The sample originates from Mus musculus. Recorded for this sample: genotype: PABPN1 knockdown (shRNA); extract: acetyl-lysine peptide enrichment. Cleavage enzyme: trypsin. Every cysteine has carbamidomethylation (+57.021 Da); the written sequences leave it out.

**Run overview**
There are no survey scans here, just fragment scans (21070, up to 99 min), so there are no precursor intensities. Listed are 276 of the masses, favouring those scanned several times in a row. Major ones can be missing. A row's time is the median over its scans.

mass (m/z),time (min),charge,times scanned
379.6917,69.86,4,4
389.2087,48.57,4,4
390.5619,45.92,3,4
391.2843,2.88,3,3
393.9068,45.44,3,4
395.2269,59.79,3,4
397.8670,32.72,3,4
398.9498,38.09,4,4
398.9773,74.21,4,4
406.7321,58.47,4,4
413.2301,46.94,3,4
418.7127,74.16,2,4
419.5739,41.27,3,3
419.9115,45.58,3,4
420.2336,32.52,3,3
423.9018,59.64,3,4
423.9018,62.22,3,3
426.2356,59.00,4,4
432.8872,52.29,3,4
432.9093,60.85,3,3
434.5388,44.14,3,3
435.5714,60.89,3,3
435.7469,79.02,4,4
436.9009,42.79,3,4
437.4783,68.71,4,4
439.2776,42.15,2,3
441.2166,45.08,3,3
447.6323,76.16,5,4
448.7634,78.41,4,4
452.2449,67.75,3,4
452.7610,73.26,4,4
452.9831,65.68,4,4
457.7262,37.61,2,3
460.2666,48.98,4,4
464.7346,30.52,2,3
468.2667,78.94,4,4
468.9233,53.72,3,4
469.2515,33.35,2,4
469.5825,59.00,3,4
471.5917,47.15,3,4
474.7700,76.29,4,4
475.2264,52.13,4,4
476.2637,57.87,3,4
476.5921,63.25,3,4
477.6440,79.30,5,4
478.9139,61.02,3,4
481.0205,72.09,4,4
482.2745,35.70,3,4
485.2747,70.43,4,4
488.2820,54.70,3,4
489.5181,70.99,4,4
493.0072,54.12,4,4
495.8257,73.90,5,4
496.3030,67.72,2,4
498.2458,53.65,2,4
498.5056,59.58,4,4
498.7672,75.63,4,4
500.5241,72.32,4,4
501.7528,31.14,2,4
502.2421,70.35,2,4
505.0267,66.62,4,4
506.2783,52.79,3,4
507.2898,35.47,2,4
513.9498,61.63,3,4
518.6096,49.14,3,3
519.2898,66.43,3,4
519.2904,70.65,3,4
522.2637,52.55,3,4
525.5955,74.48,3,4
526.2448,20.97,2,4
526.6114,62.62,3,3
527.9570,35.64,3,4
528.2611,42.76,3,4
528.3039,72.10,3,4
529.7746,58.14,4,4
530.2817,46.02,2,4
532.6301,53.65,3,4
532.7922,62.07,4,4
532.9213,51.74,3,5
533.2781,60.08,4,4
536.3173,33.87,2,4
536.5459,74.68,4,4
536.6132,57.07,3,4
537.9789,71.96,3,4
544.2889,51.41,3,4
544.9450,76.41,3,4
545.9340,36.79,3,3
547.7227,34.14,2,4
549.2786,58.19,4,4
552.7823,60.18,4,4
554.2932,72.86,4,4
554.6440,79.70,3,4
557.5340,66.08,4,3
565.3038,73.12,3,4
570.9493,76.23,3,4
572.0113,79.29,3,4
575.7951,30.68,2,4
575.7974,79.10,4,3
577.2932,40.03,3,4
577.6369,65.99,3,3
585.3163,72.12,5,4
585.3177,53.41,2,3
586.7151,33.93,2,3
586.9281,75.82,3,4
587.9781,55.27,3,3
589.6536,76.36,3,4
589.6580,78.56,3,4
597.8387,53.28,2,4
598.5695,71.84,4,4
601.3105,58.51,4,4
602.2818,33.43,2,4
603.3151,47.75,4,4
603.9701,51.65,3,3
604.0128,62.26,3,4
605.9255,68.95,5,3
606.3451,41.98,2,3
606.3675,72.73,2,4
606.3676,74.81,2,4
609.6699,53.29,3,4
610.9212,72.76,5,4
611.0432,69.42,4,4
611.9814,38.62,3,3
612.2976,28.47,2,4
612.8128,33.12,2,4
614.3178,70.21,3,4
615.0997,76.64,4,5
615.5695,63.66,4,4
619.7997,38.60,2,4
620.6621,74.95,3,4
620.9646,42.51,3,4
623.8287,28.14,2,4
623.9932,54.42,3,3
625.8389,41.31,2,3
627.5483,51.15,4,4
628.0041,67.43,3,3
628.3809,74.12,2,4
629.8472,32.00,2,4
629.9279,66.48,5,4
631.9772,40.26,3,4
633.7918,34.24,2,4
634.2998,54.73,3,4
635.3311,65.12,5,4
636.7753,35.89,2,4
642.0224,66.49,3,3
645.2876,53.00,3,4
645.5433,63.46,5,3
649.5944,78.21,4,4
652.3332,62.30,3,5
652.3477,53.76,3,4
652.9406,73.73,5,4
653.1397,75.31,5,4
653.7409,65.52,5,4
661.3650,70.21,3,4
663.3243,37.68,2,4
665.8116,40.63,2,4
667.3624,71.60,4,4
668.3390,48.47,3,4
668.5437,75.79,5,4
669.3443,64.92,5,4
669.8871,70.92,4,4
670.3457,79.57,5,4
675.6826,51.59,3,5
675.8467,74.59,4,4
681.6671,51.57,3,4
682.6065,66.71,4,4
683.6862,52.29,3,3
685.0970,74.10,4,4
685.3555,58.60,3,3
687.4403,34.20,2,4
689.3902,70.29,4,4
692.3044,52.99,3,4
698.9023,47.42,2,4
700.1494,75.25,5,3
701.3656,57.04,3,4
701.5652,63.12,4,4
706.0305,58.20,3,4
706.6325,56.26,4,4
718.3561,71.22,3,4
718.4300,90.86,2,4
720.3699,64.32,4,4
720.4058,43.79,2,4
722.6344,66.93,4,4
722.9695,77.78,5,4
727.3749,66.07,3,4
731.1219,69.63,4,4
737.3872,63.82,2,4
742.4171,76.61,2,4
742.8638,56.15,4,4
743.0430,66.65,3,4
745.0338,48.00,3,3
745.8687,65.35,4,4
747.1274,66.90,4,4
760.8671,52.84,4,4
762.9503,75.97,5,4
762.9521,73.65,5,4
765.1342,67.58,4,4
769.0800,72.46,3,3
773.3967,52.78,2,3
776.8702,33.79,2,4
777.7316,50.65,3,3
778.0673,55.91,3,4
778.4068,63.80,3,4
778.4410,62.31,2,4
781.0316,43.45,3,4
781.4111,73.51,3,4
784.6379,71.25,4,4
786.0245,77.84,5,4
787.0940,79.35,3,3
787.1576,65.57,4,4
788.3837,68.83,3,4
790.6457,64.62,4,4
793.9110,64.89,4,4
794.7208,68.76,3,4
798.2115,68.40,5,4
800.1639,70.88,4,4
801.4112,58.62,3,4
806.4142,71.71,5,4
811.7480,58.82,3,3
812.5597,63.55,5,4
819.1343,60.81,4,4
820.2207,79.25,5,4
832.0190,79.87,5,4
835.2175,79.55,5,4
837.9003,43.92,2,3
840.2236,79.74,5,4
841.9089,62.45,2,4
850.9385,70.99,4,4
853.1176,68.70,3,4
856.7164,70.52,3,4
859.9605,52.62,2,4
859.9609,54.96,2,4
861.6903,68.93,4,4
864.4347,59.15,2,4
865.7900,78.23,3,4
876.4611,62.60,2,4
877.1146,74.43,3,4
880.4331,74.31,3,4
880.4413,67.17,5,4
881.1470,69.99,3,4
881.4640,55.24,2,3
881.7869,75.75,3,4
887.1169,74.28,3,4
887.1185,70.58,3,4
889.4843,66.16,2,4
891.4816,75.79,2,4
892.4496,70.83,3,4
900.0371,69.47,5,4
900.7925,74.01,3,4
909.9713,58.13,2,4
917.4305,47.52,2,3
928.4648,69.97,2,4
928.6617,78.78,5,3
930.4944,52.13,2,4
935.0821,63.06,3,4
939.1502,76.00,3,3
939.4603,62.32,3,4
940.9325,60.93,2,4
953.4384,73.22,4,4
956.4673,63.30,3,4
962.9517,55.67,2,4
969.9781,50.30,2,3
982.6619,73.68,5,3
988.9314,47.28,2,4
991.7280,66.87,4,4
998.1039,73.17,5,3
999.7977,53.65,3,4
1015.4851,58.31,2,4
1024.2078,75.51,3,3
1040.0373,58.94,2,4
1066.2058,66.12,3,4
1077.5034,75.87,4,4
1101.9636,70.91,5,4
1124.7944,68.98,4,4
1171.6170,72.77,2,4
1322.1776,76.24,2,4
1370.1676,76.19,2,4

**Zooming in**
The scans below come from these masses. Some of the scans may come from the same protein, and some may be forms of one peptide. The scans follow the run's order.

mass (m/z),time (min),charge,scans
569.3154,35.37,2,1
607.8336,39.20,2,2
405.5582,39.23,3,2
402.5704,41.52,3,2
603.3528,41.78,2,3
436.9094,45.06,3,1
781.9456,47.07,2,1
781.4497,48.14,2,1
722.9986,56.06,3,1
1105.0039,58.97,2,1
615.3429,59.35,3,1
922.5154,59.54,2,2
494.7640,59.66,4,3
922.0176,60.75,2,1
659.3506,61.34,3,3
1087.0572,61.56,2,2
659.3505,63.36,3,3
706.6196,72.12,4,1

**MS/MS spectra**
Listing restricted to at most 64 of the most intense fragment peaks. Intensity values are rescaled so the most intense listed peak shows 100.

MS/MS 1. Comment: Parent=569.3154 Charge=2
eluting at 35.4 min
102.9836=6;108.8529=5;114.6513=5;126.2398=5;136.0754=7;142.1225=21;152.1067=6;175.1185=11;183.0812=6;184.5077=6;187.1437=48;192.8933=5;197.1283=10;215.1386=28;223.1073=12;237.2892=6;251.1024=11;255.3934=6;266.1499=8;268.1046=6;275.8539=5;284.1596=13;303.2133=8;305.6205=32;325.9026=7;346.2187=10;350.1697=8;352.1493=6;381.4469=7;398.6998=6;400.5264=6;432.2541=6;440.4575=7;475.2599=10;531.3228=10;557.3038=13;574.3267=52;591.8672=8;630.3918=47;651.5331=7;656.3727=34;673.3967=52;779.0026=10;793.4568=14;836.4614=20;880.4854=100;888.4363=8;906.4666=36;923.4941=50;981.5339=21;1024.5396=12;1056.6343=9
Peptide matches:
* ITSYVVEK(+43.01)R [fairly confident, 90%]
Source protein: Titin (Ttn, A2ASS6)
Peak assignments:
y1	175.1185
y2	346.2187
y3	475.2599
y4	574.3267
y5	673.3967
y6	836.4614
y7	923.4941
y8	1024.5396
b2	215.1386
y4-NH3	557.3038
y5-NH3	656.3727
y7-NH3	906.4666
b2-H2O	197.1283
b3-H2O	284.1596
a2	187.1437
internal-SY-CO	223.1073
internal-SY	251.1024
internal-SYV	350.1697
internal-TSY	352.1493
Y immonium	136.0754

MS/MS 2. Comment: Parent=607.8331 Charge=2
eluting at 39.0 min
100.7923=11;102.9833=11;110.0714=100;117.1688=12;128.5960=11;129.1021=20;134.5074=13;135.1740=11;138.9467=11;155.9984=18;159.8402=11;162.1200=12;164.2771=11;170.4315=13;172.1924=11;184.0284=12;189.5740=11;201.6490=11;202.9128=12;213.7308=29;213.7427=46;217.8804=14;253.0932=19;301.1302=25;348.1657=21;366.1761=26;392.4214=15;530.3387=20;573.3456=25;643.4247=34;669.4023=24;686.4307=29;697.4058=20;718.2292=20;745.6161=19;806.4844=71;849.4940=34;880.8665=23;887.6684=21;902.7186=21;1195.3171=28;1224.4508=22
Peptide matches:
* IDHYIVQK(+43.01)R [tentative, 40%]
Source protein: Titin (Ttn, A2ASS6), if the peptide is right
Peak assignments:
y4	573.3456
y5	686.4307
y6	849.4940
b3	366.1761
y5-NH3	669.4023
b3-H2O	348.1657
H immonium	110.0714

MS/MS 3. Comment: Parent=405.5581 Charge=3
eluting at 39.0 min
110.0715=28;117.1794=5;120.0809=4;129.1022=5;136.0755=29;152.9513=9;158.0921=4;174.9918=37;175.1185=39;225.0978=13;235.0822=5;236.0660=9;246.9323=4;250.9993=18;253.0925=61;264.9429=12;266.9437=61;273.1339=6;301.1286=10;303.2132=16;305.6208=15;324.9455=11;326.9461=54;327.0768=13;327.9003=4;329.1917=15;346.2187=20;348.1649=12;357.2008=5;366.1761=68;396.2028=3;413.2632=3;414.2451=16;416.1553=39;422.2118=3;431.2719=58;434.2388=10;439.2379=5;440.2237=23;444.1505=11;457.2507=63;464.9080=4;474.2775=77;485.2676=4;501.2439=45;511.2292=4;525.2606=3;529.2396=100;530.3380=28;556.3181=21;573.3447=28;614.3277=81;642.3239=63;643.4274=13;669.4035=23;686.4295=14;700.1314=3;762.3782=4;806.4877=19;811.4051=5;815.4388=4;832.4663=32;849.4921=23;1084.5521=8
Peptide matches:
* IDHYIVQK(+43.01)R [fairly confident, 90%]
Source protein: Titin (Ttn, A2ASS6)
Peak assignments:
y1	175.1185
y2	346.2187
y3	474.2775
y4	573.3447
y5	686.4295
y6	849.4921
b3	366.1761
b4	529.2396
b5	642.3239
y1-NH3	158.0921
y2-NH3	329.1917
y3-NH3	457.2507
y4-NH3	556.3181
y5-NH3	669.4035
y6-NH3	832.4663
y7-NH3 2+	485.2676
y8-NH3	1084.5521
b3-H2O	348.1649
b4-H2O	511.2292
a4	501.2439
a5	614.3277
internal-DH-CO	225.0978
internal-DH	253.0925
internal-HY-CO	273.1339
internal-HY	301.1286
internal-DHY	416.1553
H immonium	110.0715
Y immonium	136.0755

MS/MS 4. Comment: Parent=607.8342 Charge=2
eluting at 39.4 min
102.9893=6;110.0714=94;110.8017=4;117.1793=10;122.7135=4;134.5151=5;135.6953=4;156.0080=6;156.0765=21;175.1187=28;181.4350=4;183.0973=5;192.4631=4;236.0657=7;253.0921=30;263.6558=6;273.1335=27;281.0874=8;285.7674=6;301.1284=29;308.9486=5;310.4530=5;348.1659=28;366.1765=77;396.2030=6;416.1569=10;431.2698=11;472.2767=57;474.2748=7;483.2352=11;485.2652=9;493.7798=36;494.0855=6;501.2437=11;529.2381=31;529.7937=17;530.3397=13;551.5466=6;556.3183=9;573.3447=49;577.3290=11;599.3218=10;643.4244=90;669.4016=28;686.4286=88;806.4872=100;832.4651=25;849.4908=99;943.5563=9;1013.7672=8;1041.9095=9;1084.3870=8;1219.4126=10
The same neutral mass as scan 3, at another charge and at about the same time. Recurring here: that scan's b3, b4, y1, y3, y4, y5 and y6.
Peptide matches:
* IDHYIVQK(+43.01)R [fairly confident, 85%]
Source protein: Titin (Ttn, A2ASS6)
Peak assignments:
y1	175.1187
y3	474.2748
y4	573.3447
y5	686.4286
y6	849.4908
y7 2+	493.7798
b3	366.1765
b4	529.2381
y4-NH3	556.3183
y5-NH3	669.4016
y6-NH3	832.4651
y7-NH3 2+	485.2652
b3-H2O	348.1659
a4	501.2437
prec-NH3 2+	599.3218
internal-DH	253.0921
internal-HY-CO	273.1335
internal-HY	301.1284
internal-DHY	416.1569
H immonium	110.0714

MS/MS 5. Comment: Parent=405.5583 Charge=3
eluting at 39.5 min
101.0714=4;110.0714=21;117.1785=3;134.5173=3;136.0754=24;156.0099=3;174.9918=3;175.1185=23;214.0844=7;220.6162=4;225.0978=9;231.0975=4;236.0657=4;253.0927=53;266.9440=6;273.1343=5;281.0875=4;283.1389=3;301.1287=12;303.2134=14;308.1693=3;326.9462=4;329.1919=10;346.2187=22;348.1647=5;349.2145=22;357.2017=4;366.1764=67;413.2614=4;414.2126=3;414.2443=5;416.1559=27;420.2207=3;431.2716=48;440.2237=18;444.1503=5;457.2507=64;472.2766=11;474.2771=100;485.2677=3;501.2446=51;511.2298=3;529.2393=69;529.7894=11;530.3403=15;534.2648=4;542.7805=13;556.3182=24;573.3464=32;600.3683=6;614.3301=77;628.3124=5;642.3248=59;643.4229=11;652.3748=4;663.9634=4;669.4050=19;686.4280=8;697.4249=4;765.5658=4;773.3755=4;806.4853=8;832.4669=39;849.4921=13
The same precursor as scan 3 and at about the same time. The peaks in common include that scan's b4, b5, y1, y2, y3, y4, y5 and y6.
Peptide matches:
* IDHYIVQK(+43.01)R [fairly confident, 90%]
Source protein: Titin (Ttn, A2ASS6)
Peak assignments:
y1	175.1185
y2	346.2187
y3	474.2771
y4	573.3464
y5	686.4280
y6	849.4921
b3	366.1764
b4	529.2393
b5	642.3248
y2-NH3	329.1919
y3-NH3	457.2507
y4-NH3	556.3182
y5-NH3	669.4050
y6-NH3	832.4669
y7-NH3 2+	485.2677
y8-NH3 2+	542.7805
b3-H2O	348.1647
b4-H2O	511.2298
a4	501.2446
a5	614.3301
internal-DH-CO	225.0978
internal-DH	253.0927
internal-HY-CO	273.1343
internal-HY	301.1287
internal-HYI	414.2126
internal-DHY	416.1559
Q immonium	101.0714
H immonium	110.0714
Y immonium	136.0754

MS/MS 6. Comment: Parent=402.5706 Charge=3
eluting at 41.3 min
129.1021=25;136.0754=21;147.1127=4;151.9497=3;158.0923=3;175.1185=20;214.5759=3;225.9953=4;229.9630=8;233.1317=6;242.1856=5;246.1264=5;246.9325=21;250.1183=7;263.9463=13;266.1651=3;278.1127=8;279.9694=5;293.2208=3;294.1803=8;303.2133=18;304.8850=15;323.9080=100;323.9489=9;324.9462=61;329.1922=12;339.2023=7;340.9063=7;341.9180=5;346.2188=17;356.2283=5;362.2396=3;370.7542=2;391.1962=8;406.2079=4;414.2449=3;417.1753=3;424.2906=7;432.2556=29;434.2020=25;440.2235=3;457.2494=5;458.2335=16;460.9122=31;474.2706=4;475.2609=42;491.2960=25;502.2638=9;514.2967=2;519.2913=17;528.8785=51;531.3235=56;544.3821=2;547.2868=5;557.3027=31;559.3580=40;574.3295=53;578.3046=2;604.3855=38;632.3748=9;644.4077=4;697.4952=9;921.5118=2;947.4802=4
Peptide matches:
* IKNYIVEK(+43.01)R [fairly confident, 90%]
Source protein: Titin (Ttn, A2ASS6)
Peak assignments:
y1	175.1185
y2	346.2188
y3	475.2609
y4	574.3295
b2	242.1856
b3	356.2283
b4	519.2913
b5	632.3748
y1-NH3	158.0923
y2-NH3	329.1922
y3-H2O	457.2494
y3-NH3	458.2335
y4-NH3	557.3027
b3-NH3	339.2023
b4-NH3	502.2638
a4	491.2960
internal-NYI	391.1962
internal-KNY	406.2079
Y immonium	136.0754

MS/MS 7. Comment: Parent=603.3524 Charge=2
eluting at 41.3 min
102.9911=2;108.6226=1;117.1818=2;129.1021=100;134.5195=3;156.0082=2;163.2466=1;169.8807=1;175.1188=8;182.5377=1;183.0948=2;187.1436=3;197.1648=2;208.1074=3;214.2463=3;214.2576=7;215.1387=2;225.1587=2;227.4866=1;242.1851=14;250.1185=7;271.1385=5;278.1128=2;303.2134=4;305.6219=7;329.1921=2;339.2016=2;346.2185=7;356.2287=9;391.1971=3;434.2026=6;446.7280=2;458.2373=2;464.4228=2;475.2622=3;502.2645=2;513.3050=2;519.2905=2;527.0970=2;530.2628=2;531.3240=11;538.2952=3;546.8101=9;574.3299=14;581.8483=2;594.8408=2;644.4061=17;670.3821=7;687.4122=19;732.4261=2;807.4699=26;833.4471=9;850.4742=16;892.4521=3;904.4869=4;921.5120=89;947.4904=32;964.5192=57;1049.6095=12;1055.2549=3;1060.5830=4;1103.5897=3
Same neutral mass as scan 6, in a different charge state and at about the same time. The peaks in common include scan 6's b2, b3, b4, y1, y2, y3 and y4.
Peptide matches:
* IKNYIVEK(+43.01)R [fairly confident, 90%]
Source protein: Titin (Ttn, A2ASS6)
Peak assignments:
y1	175.1188
y2	346.2185
y3	475.2622
y4	574.3299
y5	687.4122
y6	850.4742
y7	964.5192
y8 2+	546.8101
b2	242.1851
b3	356.2287
b4	519.2905
y2-NH3	329.1921
y3-NH3	458.2373
y5-NH3	670.3821
y6-NH3	833.4471
y7-NH3	947.4904
y8-NH3 2+	538.2952
b2-NH3	225.1587
b3-NH3	339.2016
b4-NH3	502.2645
prec-NH3 2+	594.8408
internal-NYI	391.1971
internal-IVEK(+43.01)	513.3050

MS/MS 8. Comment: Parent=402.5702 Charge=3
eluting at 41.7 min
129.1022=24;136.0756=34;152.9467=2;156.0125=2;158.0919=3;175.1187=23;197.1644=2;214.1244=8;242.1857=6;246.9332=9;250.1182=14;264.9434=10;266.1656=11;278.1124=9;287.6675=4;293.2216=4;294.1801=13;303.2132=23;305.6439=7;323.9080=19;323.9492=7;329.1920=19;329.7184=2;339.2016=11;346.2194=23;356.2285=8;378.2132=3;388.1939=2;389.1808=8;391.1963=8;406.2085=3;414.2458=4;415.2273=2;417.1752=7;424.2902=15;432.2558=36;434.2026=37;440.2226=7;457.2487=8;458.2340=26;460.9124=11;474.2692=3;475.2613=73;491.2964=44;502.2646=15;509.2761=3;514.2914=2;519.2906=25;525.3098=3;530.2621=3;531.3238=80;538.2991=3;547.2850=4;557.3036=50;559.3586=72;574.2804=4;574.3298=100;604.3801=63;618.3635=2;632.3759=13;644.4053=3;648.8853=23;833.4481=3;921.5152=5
Same precursor as scan 6 and at about the same time. Recurring here: that scan's b2, b3, b4, b5, y1, y2, y3 and y4.
Peptide matches:
* IKNYIVEK(+43.01)R [fairly confident, 90%]
Source protein: Titin (Ttn, A2ASS6)
Peak assignments:
y1	175.1187
y2	346.2194
y3	475.2613
y4	574.3298
y4 2+	287.6675
b2	242.1857
b3	356.2285
b4	519.2906
b5	632.3759
y1-NH3	158.0919
y2-NH3	329.1920
y3-H2O	457.2487
y3-NH3	458.2340
y4-NH3	557.3036
y6-NH3	833.4481
y8-NH3 2+	538.2991
b3-NH3	339.2016
b4-NH3	502.2646
a4	491.2964
a5	604.3801
internal-NY-CO	250.1182
internal-NY	278.1124
internal-NYI	391.1963
internal-KNY	406.2085
Y immonium	136.0756

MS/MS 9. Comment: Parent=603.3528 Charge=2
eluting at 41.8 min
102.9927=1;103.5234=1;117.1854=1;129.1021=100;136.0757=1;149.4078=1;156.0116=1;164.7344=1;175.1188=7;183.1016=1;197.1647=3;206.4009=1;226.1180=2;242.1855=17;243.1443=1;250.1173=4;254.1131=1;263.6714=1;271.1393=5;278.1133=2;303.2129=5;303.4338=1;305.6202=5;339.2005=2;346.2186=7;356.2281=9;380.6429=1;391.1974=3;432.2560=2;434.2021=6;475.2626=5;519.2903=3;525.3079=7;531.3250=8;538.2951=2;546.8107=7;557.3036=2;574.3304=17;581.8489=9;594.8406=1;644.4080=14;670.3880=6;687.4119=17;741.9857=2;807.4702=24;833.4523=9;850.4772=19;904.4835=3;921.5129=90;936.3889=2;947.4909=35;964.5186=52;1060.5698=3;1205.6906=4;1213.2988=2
Same precursor as scan 7 and at about the same time. The peaks in common include scan 7's y1, y2, y3, y4, y5, y6, y7 and y8 2+.
Peptide matches:
* IKNYIVEK(+43.01)R [fairly confident, 85%]
Source protein: Titin (Ttn, A2ASS6)
Peak assignments:
y1	175.1188
y2	346.2186
y3	475.2626
y4	574.3304
y5	687.4119
y6	850.4772
y7	964.5186
y8 2+	546.8107
b2	242.1855
b3	356.2281
b4	519.2903
y4-NH3	557.3036
y5-NH3	670.3880
y6-NH3	833.4523
y7-NH3	947.4909
y8-NH3 2+	538.2951
b3-NH3	339.2005
prec-NH3 2+	594.8406
prec	1205.6906
internal-KN	243.1443
internal-NY-CO	250.1173
internal-NY	278.1133
internal-NYI	391.1974
Y immonium	136.0757

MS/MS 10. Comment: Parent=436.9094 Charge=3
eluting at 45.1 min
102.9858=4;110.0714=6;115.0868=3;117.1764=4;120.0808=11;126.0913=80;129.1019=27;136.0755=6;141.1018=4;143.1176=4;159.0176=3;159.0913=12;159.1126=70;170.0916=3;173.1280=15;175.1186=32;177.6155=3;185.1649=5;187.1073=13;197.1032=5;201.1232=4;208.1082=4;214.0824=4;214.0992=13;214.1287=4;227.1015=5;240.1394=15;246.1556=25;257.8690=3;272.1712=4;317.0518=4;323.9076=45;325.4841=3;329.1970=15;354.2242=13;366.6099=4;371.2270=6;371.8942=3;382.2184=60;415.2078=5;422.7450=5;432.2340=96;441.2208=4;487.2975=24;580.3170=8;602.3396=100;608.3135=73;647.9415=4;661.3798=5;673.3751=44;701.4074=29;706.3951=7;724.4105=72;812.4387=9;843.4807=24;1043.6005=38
Peptide matches:
* GRPAPEVK(+42.01)WAR [confident, 99%]
Source protein: Titin (Ttn, A2ASS6)
Peak assignments:
y1	175.1186
y2	246.1556
y3	432.2340
y4	602.3396
y5	701.4074
b2	214.1287
b4	382.2184
b5 2+	240.1394
b6	608.3135
y3-NH3	415.2078
y3-NH3 2+	208.1082
y6-H2O	812.4387
b2-NH3	197.1032
a4	354.2242
a6	580.3170
internal-PE	227.1015
K(ac)-NH3 immonium	126.0913
K(ac) immonium	143.1176
W immonium	159.0913

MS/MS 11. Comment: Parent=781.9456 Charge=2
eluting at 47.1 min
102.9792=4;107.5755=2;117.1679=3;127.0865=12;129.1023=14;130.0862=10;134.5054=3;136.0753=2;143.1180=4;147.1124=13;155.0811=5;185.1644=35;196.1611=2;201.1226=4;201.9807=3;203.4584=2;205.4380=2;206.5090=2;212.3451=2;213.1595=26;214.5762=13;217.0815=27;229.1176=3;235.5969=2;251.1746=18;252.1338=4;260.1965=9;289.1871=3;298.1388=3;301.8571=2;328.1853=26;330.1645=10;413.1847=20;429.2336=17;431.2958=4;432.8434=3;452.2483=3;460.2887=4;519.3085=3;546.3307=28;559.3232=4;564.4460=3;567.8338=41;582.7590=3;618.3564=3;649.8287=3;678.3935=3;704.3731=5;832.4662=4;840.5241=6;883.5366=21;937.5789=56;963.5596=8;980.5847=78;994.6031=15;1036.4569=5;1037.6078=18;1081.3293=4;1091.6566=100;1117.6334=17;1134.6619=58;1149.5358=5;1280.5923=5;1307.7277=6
Peptide matches:
* VLDTPGPPQNLK(+43.01)IK [fairly confident, 90%]
Source protein: Titin (Ttn, A2ASS6)
Peak assignments:
y1	147.1124
y2	260.1965
y3	431.2958
y7	883.5366
y8	980.5847
y9	1037.6078
y9 2+	519.3085
y10	1134.6619
y10 2+	567.8338
y11 2+	618.3564
b2	213.1595
b3	328.1853
b4	429.2336
y1-H2O	129.1023
y1-NH3	130.0862
y8-NH3	963.5596
y10-NH3	1117.6334
y10-NH3 2+	559.3232
a2	185.1644
internal-PG-CO	127.0865
internal-PG	155.0811
internal-LD-CO	201.1226
internal-DT	217.0815
internal-LD	229.1176
internal-PGP	252.1338
internal-LDT	330.1645

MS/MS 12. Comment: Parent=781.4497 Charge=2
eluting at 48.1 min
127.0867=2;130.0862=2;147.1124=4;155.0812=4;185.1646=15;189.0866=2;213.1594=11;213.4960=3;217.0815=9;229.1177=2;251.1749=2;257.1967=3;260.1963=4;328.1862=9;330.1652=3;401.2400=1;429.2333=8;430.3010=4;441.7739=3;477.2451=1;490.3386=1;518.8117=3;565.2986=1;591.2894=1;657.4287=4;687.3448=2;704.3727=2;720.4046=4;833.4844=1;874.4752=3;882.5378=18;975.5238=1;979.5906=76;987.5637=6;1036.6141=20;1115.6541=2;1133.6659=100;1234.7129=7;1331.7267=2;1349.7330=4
Against scan 11, the neutral mass is about 0.99 Da lighter. Shared peaks include that scan's b2, b3, b4, y1 and y2. Moved by the same mass, divided by the ion's charge: scan 11's y3 to 430.3010, y7 to 882.5378, y8 to 979.5906, y9 to 1036.6141, y9 2+ to 518.8117.
Peptide matches:
* VLDTPGPPQNLK(+42.01)IK [confident, 99%]
Source protein: Titin (Ttn, A2ASS6)
Peak assignments:
y1	147.1124
y2	260.1963
y3	430.3010
y5	657.4287
y7	882.5378
y7 2+	441.7739
y8	979.5906
y9	1036.6141
y9 2+	518.8117
y10	1133.6659
y11	1234.7129
y12	1349.7330
b2	213.1594
b3	328.1862
b4	429.2333
y1-NH3	130.0862
y12-H2O	1331.7267
b6-H2O	565.2986
a2	185.1646
a4	401.2400
internal-PG-CO	127.0867
internal-PG	155.0812
internal-DT-CO	189.0866
internal-DT	217.0815
internal-LD	229.1177
internal-LDT	330.1652
internal-PGPPQ	477.2451
internal-PGPPQN	591.2894
internal-PPQNLK(+42.01)	720.4046

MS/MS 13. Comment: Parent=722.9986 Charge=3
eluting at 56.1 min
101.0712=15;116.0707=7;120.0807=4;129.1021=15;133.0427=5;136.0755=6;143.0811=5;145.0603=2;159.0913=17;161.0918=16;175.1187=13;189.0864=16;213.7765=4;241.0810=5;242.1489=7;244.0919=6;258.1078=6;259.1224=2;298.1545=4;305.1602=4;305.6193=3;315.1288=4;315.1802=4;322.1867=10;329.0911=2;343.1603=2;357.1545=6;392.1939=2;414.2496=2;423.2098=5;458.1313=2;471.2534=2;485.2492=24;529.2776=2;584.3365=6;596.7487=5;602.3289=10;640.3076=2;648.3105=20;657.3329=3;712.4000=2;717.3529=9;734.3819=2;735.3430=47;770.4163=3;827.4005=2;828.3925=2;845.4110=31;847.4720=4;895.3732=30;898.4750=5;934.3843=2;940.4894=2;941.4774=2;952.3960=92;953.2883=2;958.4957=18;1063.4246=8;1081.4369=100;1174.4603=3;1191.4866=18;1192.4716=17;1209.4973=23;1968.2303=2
Peptide matches:
* TSWKVDQLQEGCSYYFR [confident, 99%]
Source protein: Titin (Ttn, A2ASS6)
Peak assignments:
y1	175.1187
y2	322.1867
y3	485.2492
y4	648.3105
y5	735.3430
y6	895.3732
y7	952.3960
y8	1081.4369
y9	1209.4973
b2	189.0864
b5	602.3289
b6	717.3529
b7	845.4110
b7 2+	423.2098
b8	958.4957
y2-NH3	305.1602
y7-H2O	934.3843
y8-H2O	1063.4246
y9-H2O	1191.4866
y9-NH3	1192.4716
b3-H2O	357.1545
b7-H2O	827.4005
b7-NH3	828.3925
b8-H2O	940.4894
b8-NH3	941.4774
a2	161.0918
internal-QL	242.1489
internal-DQ	244.0919
internal-QE	258.1078
internal-QEG	315.1288
internal-WK	315.1802
internal-VDQ	343.1603
internal-WKV	414.2496
internal-KVDQ	471.2534
internal-WKVD	529.2776
Q immonium	101.0712
F immonium	120.0807
C(cam) immonium	133.0427
Y immonium	136.0755
W immonium	159.0913

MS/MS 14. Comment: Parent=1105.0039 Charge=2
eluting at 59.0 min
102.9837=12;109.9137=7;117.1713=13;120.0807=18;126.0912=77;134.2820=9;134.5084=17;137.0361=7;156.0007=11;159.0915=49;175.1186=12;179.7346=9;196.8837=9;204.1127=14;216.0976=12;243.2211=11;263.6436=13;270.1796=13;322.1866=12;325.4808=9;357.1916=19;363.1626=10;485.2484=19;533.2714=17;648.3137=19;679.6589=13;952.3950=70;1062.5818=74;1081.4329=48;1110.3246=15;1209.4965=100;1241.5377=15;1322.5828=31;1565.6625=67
Relative to scan 13, this peptide measures about 42.02 Da heavier. Shared peaks include scan 13's y1, y2, y3, y4, y7, y8 and y9.
Peptide matches:
* TSWK(+42.01)VDQLQEGCSYYFR [confident, 99%]
Source protein: Titin (Ttn, A2ASS6)
Peak assignments:
y1	175.1186
y2	322.1866
y3	485.2484
y4	648.3137
y7	952.3950
y8	1081.4329
y9	1209.4965
y10	1322.5828
y12	1565.6625
internal-K(+42.01)V	270.1796
internal-WK(+42.01)	357.1916
F immonium	120.0807
K(ac)-NH3 immonium	126.0912
W immonium	159.0915

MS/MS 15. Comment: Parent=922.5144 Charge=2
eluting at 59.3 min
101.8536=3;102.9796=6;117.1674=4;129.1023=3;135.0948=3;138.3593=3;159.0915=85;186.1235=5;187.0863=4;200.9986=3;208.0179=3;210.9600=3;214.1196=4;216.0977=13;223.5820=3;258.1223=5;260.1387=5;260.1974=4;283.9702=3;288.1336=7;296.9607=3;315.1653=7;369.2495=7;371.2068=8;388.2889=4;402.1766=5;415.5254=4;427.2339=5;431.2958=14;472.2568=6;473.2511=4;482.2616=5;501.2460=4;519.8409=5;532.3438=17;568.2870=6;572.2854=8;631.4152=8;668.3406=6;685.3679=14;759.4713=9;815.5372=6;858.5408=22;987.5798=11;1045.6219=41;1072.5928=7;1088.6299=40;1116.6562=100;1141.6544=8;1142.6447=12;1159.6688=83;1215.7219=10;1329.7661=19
Peptide matches:
* LAWTNVATEVQVTK(+43.01)LK [fairly confident, 90%]
Source protein: Titin (Ttn, A2ASS6)
Peak assignments:
y2	260.1974
y3	431.2958
y4	532.3438
y5	631.4152
y6	759.4713
y7	858.5408
y8	987.5798
y9	1088.6299
y10	1159.6688
b3	371.2068
b4	472.2568
b6	685.3679
y1-H2O	129.1023
y10-H2O	1141.6544
y10-NH3	1142.6447
b5-H2O	568.2870
b6-NH3	668.3406
internal-NV-CO	186.1235
internal-NV	214.1196
internal-TN	216.0977
internal-AW	258.1223
internal-WT-CO	260.1387
internal-WT	288.1336
internal-TNV	315.1653
internal-WTN	402.1766
internal-WTNV	501.2460
W immonium	159.0915

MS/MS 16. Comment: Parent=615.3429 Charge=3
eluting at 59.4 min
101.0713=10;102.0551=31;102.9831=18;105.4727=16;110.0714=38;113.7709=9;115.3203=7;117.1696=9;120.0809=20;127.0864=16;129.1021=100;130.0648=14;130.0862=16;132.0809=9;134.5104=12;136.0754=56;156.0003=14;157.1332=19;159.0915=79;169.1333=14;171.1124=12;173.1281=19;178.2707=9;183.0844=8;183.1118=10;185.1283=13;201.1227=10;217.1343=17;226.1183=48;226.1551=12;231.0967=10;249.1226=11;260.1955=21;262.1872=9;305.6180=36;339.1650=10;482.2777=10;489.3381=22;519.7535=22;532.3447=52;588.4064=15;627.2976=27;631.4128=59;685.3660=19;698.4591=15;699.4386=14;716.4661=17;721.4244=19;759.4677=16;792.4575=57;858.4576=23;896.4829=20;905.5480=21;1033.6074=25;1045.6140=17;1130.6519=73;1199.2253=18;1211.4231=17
Same neutral mass and time as scan 15, whose b6, y2, y4, y5 and y6 are here too. So it is probably the same peptide, though this scan can't settle it alone.
Peptide matches: no reliable match

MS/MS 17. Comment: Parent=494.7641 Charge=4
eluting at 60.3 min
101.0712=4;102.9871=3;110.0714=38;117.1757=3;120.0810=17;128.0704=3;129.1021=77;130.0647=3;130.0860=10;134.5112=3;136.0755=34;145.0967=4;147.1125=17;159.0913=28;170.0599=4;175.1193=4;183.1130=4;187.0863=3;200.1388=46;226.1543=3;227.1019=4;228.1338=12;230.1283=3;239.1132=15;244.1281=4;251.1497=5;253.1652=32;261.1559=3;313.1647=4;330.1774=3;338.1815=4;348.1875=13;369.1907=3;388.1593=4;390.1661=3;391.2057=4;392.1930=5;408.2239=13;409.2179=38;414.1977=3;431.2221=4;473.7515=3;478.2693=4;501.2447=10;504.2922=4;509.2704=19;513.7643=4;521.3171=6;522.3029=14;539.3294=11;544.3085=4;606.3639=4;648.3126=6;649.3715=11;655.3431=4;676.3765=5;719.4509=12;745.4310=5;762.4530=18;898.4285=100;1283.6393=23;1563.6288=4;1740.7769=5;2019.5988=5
Peptide matches:
* HTVALK(+42.01)WAKPEYTGGFK with an M+1 precursor [confident, 99%]
Source protein: Titin (Ttn, A2ASS6)
Peak assignments:
y1	147.1125
y4	408.2239
y5	509.2704
y8	898.4285
y9 2+	513.7643
y11	1283.6393
b2	239.1132
b3	338.1815
b4	409.2179
b5	522.3029
y1-H2O	129.1021
y1-NH3	130.0860
b4-H2O	391.2057
b5-H2O	504.2922
internal-AK	200.1388
internal-KP	226.1543
internal-PE	227.1019
internal-PEY	390.1661
H immonium	110.0714
F immonium	120.0810
Y immonium	136.0755
W immonium	159.0913

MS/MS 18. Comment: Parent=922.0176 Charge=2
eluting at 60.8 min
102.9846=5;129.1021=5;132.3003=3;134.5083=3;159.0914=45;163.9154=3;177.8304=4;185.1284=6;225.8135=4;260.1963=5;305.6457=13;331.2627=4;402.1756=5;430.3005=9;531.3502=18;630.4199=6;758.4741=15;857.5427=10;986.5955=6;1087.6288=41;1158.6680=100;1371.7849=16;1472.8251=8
Against scan 15, this peptide measures about 0.99 Da lighter. Shared peaks include that scan's y2. Shifted by that mass: that scan's y3 to 430.3005, y4 to 531.3502, y5 to 630.4199, y6 to 758.4741, y7 to 857.5427.
Peptide matches:
* LAWTNVATEVQVTK(+42.01)LK [confident, 99%]
Source protein: Titin (Ttn, A2ASS6)
Peak assignments:
y2	260.1963
y3	430.3005
y4	531.3502
y5	630.4199
y6	758.4741
y7	857.5427
y8	986.5955
y9	1087.6288
y10	1158.6680
y12	1371.7849
y13	1472.8251
b2	185.1284
y1-H2O	129.1021
internal-WTN	402.1756
W immonium	159.0914

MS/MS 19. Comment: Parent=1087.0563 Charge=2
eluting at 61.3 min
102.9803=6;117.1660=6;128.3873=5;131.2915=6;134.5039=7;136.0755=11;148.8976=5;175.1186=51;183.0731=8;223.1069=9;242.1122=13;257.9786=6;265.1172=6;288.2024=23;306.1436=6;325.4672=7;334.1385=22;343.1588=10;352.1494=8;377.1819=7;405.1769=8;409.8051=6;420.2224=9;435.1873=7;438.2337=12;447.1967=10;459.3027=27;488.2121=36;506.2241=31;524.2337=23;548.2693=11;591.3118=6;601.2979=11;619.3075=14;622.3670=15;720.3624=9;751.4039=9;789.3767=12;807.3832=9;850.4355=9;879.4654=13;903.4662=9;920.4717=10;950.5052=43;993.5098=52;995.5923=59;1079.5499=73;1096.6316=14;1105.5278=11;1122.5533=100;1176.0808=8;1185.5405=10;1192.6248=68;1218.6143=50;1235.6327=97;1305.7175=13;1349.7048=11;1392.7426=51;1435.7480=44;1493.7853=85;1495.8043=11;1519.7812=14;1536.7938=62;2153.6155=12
Peptide matches:
* ATSYTITSLIENQEYK(+43.01)IR [fairly confident, 90%]
Source protein: Titin (Ttn, A2ASS6)
Peak assignments:
y1	175.1186
y2	288.2024
y3	459.3027
y4	622.3670
y5	751.4039
y6	879.4654
y7	993.5098
y8	1122.5533
y9	1235.6327
y11	1435.7480
y12	1536.7938
b5	524.2337
y8-NH3	1105.5278
y9-NH3	1218.6143
y12-NH3	1519.7812
b3-H2O	242.1122
b4-H2O	405.1769
b5-H2O	506.2241
b6-H2O	619.3075
b8-H2O	807.3832
b9-H2O	920.4717
internal-YT	265.1172
internal-TSY-H2O	334.1385
internal-TSY	352.1494
Y immonium	136.0755

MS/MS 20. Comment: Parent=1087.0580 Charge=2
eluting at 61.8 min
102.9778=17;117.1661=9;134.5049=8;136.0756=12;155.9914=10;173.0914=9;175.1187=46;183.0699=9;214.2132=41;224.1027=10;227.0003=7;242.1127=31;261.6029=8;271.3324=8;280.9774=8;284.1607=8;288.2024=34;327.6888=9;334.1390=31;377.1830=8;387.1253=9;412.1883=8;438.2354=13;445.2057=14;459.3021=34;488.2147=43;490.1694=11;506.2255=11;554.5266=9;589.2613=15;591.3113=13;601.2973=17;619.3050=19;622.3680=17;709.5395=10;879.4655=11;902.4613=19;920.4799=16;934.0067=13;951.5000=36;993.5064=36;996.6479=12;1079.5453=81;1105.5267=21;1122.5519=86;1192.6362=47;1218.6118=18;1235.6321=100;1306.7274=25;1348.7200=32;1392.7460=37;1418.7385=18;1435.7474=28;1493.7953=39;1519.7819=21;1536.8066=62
The same precursor as scan 19 and at about the same time. The peaks in common include scan 19's y3, y4, y6, y7, y8, y9, y11 and y12.
Peptide matches:
* ATSYTITSLIENQEYK(+43.01)IR [fairly confident, 90%]
Source protein: Titin (Ttn, A2ASS6)
Peak assignments:
y1	175.1187
y2	288.2024
y3	459.3021
y4	622.3680
y6	879.4655
y7	993.5064
y8	1122.5519
y9	1235.6321
y10	1348.7200
y11	1435.7474
y12	1536.8066
b2	173.0914
y8-NH3	1105.5267
y9-NH3	1218.6118
y12-NH3	1519.7819
b3-H2O	242.1127
b5-H2O	506.2255
b6-H2O	619.3050
Y immonium	136.0756

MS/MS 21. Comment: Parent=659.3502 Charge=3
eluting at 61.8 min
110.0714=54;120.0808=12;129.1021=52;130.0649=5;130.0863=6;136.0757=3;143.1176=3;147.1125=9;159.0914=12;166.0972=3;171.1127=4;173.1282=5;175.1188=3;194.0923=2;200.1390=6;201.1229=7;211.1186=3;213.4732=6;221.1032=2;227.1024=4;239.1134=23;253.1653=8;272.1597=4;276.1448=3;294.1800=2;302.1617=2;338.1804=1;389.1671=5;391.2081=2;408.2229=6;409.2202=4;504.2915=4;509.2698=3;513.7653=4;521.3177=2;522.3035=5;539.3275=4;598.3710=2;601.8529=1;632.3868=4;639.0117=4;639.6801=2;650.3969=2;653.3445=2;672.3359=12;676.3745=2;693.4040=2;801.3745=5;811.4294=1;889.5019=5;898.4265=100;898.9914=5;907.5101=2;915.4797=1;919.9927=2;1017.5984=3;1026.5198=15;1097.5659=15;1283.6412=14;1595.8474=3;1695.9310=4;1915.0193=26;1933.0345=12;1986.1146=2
Peptide matches:
* HTVALK(+43.01)WAKPEYTGGFK [fairly confident, 90%]
Source protein: Titin (Ttn, A2ASS6)
Peak assignments:
y1	147.1125
y2	294.1800
y4	408.2229
y5	509.2698
y6	672.3359
y7	801.3745
y8	898.4265
y9	1026.5198
y9 2+	513.7653
y10	1097.5659
y11	1283.6412
y16 2+	919.9927
b2	239.1134
b3	338.1804
b4	409.2202
b5	522.3035
b6	693.4040
b16 2+	915.4797
y1-H2O	129.1021
y1-NH3	130.0863
y14-NH3 2+	811.4294
b2-H2O	221.1032
b4-H2O	391.2081
b5-H2O	504.2915
b6-NH3	676.3745
a2	211.1186
prec-H2O 3+	653.3445
internal-VA-CO	143.1176
internal-VA	171.1127
internal-TV-CO	173.1282
internal-AK	200.1390
internal-TV	201.1229
internal-PE	227.1024
internal-TVA	272.1597
H immonium	110.0714
F immonium	120.0808
Y immonium	136.0757
W immonium	159.0914

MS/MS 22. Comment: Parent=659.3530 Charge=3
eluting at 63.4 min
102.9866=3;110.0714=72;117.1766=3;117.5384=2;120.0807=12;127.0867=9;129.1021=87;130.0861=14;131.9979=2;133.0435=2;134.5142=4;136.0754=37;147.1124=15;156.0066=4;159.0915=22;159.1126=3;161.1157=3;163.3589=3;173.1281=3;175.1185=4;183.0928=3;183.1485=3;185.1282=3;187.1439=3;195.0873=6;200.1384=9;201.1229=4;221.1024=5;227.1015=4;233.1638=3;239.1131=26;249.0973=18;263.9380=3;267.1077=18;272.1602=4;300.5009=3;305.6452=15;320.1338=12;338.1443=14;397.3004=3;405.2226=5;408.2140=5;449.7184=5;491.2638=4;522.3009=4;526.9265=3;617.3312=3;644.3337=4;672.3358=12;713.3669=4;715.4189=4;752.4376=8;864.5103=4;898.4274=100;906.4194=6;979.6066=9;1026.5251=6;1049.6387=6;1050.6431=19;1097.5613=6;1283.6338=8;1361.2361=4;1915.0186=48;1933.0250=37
Peptide matches:
* HTVALK(+42.01)WAKPEYTGGFK with an M+1 precursor [confident, 99%]
Source protein: Titin (Ttn, A2ASS6)
Peak assignments:
y1	147.1124
y6	672.3358
y8	898.4274
y8 2+	449.7184
y9	1026.5251
y10	1097.5613
y11	1283.6338
b2	239.1131
b5	522.3009
y1-H2O	129.1021
y1-NH3	130.0861
y5-H2O	491.2638
b2-H2O	221.1024
internal-TV-CO	173.1281
internal-AL	185.1282
internal-AK	200.1384
internal-TV	201.1229
internal-PE	227.1015
internal-TVA	272.1602
H immonium	110.0714
F immonium	120.0807
Y immonium	136.0754
W immonium	159.0915

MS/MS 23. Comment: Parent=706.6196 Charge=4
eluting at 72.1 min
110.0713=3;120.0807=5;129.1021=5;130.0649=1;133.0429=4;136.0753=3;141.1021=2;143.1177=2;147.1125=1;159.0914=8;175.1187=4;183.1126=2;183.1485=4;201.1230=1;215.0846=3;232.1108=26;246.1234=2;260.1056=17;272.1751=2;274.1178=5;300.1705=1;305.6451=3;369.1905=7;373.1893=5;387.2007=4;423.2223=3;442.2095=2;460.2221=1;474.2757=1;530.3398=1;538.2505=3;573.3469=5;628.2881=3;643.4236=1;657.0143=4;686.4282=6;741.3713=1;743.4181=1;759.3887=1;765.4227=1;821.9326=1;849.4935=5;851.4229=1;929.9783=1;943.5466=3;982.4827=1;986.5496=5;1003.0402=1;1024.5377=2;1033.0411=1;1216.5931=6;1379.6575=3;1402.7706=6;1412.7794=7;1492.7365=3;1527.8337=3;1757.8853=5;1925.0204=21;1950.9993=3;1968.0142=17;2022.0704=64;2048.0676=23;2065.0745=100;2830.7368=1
Relative to scan 4, the neutral mass is about 1608.80 Da heavier. Recurring here: scan 4's y1, y3, y4, y5 and y6.
Peptide matches:
* CVLSWLPPLDDGGAKIDHYIVQK(+43.01)R [fairly confident, 90%]
Source protein: Titin (Ttn, A2ASS6)
Peak assignments:
y1	175.1187
y3	474.2757
y4	573.3469
y5	686.4282
y6	849.4935
y7	986.5496
y13	1527.8337
y14 2+	821.9326
y15	1757.8853
y17	1968.0142
y18	2065.0745
y18 2+	1033.0411
b2	260.1056
b3	373.1893
b4	460.2221
b6	759.3887
y17-NH3	1950.9993
y18-NH3 2+	1024.5377
b4-H2O	442.2095
b5-H2O	628.2881
b6-H2O	741.3713
a1	133.0429
a2	232.1108
internal-LS-H2O	183.1126
internal-LS	201.1230
internal-SW-CO	246.1234
internal-WL-CO	272.1751
internal-SW	274.1178
internal-WL	300.1705
internal-LSW-H2O	369.1905
internal-LSW	387.2007
internal-PPLD	423.2223
internal-PPLDD	538.2505
H immonium	110.0713
Y immonium	136.0753
W immonium	159.0914

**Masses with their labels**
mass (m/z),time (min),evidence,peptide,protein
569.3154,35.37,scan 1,ITSYVVEK(+43.01)R,Ttn
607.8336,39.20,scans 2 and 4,IDHYIVQK(+43.01)R,Ttn
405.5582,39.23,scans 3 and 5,IDHYIVQK(+43.01)R,Ttn
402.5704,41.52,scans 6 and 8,IKNYIVEK(+43.01)R,Ttn
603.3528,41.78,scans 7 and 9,IKNYIVEK(+43.01)R,Ttn
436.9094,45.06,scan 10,GRPAPEVK(+42.01)WAR,Ttn
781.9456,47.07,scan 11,VLDTPGPPQNLK(+43.01)IK,Ttn
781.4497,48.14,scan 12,VLDTPGPPQNLK(+42.01)IK,Ttn
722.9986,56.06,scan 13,TSWKVDQLQEGCSYYFR,Ttn
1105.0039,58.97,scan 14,TSWK(+42.01)VDQLQEGCSYYFR,Ttn
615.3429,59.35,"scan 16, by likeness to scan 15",LAWTNVATEVQVTK(+43.01)LK,Ttn
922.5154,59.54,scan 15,LAWTNVATEVQVTK(+43.01)LK,Ttn
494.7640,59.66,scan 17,HTVALK(+42.01)WAKPEYTGGFK with an M+1 precursor,Ttn
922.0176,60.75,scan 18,LAWTNVATEVQVTK(+42.01)LK,Ttn
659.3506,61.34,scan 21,HTVALK(+43.01)WAKPEYTGGFK,Ttn
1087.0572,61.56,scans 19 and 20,ATSYTITSLIENQEYK(+43.01)IR,Ttn
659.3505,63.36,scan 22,HTVALK(+42.01)WAKPEYTGGFK with an M+1 precursor,Ttn
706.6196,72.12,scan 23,CVLSWLPPLDDGGAKIDHYIVQK(+43.01)R,Ttn

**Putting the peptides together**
- Scans 1, 3, 4, 5, 6, 7, 8, 9, 10, 11, 12, 13, 14, 15, 17, 18, 19, 20, 21, 22 and 23: 10 peptides of Titin (Ttn, A2ASS6). These scans cover residues 23160-23185, 23361-23384, 23389-23404, 23602-23619, 23675-23685, 23737-23750, 23772-23780 and 23797-23813 of its 35213 residues. Scan 2 may belong here too.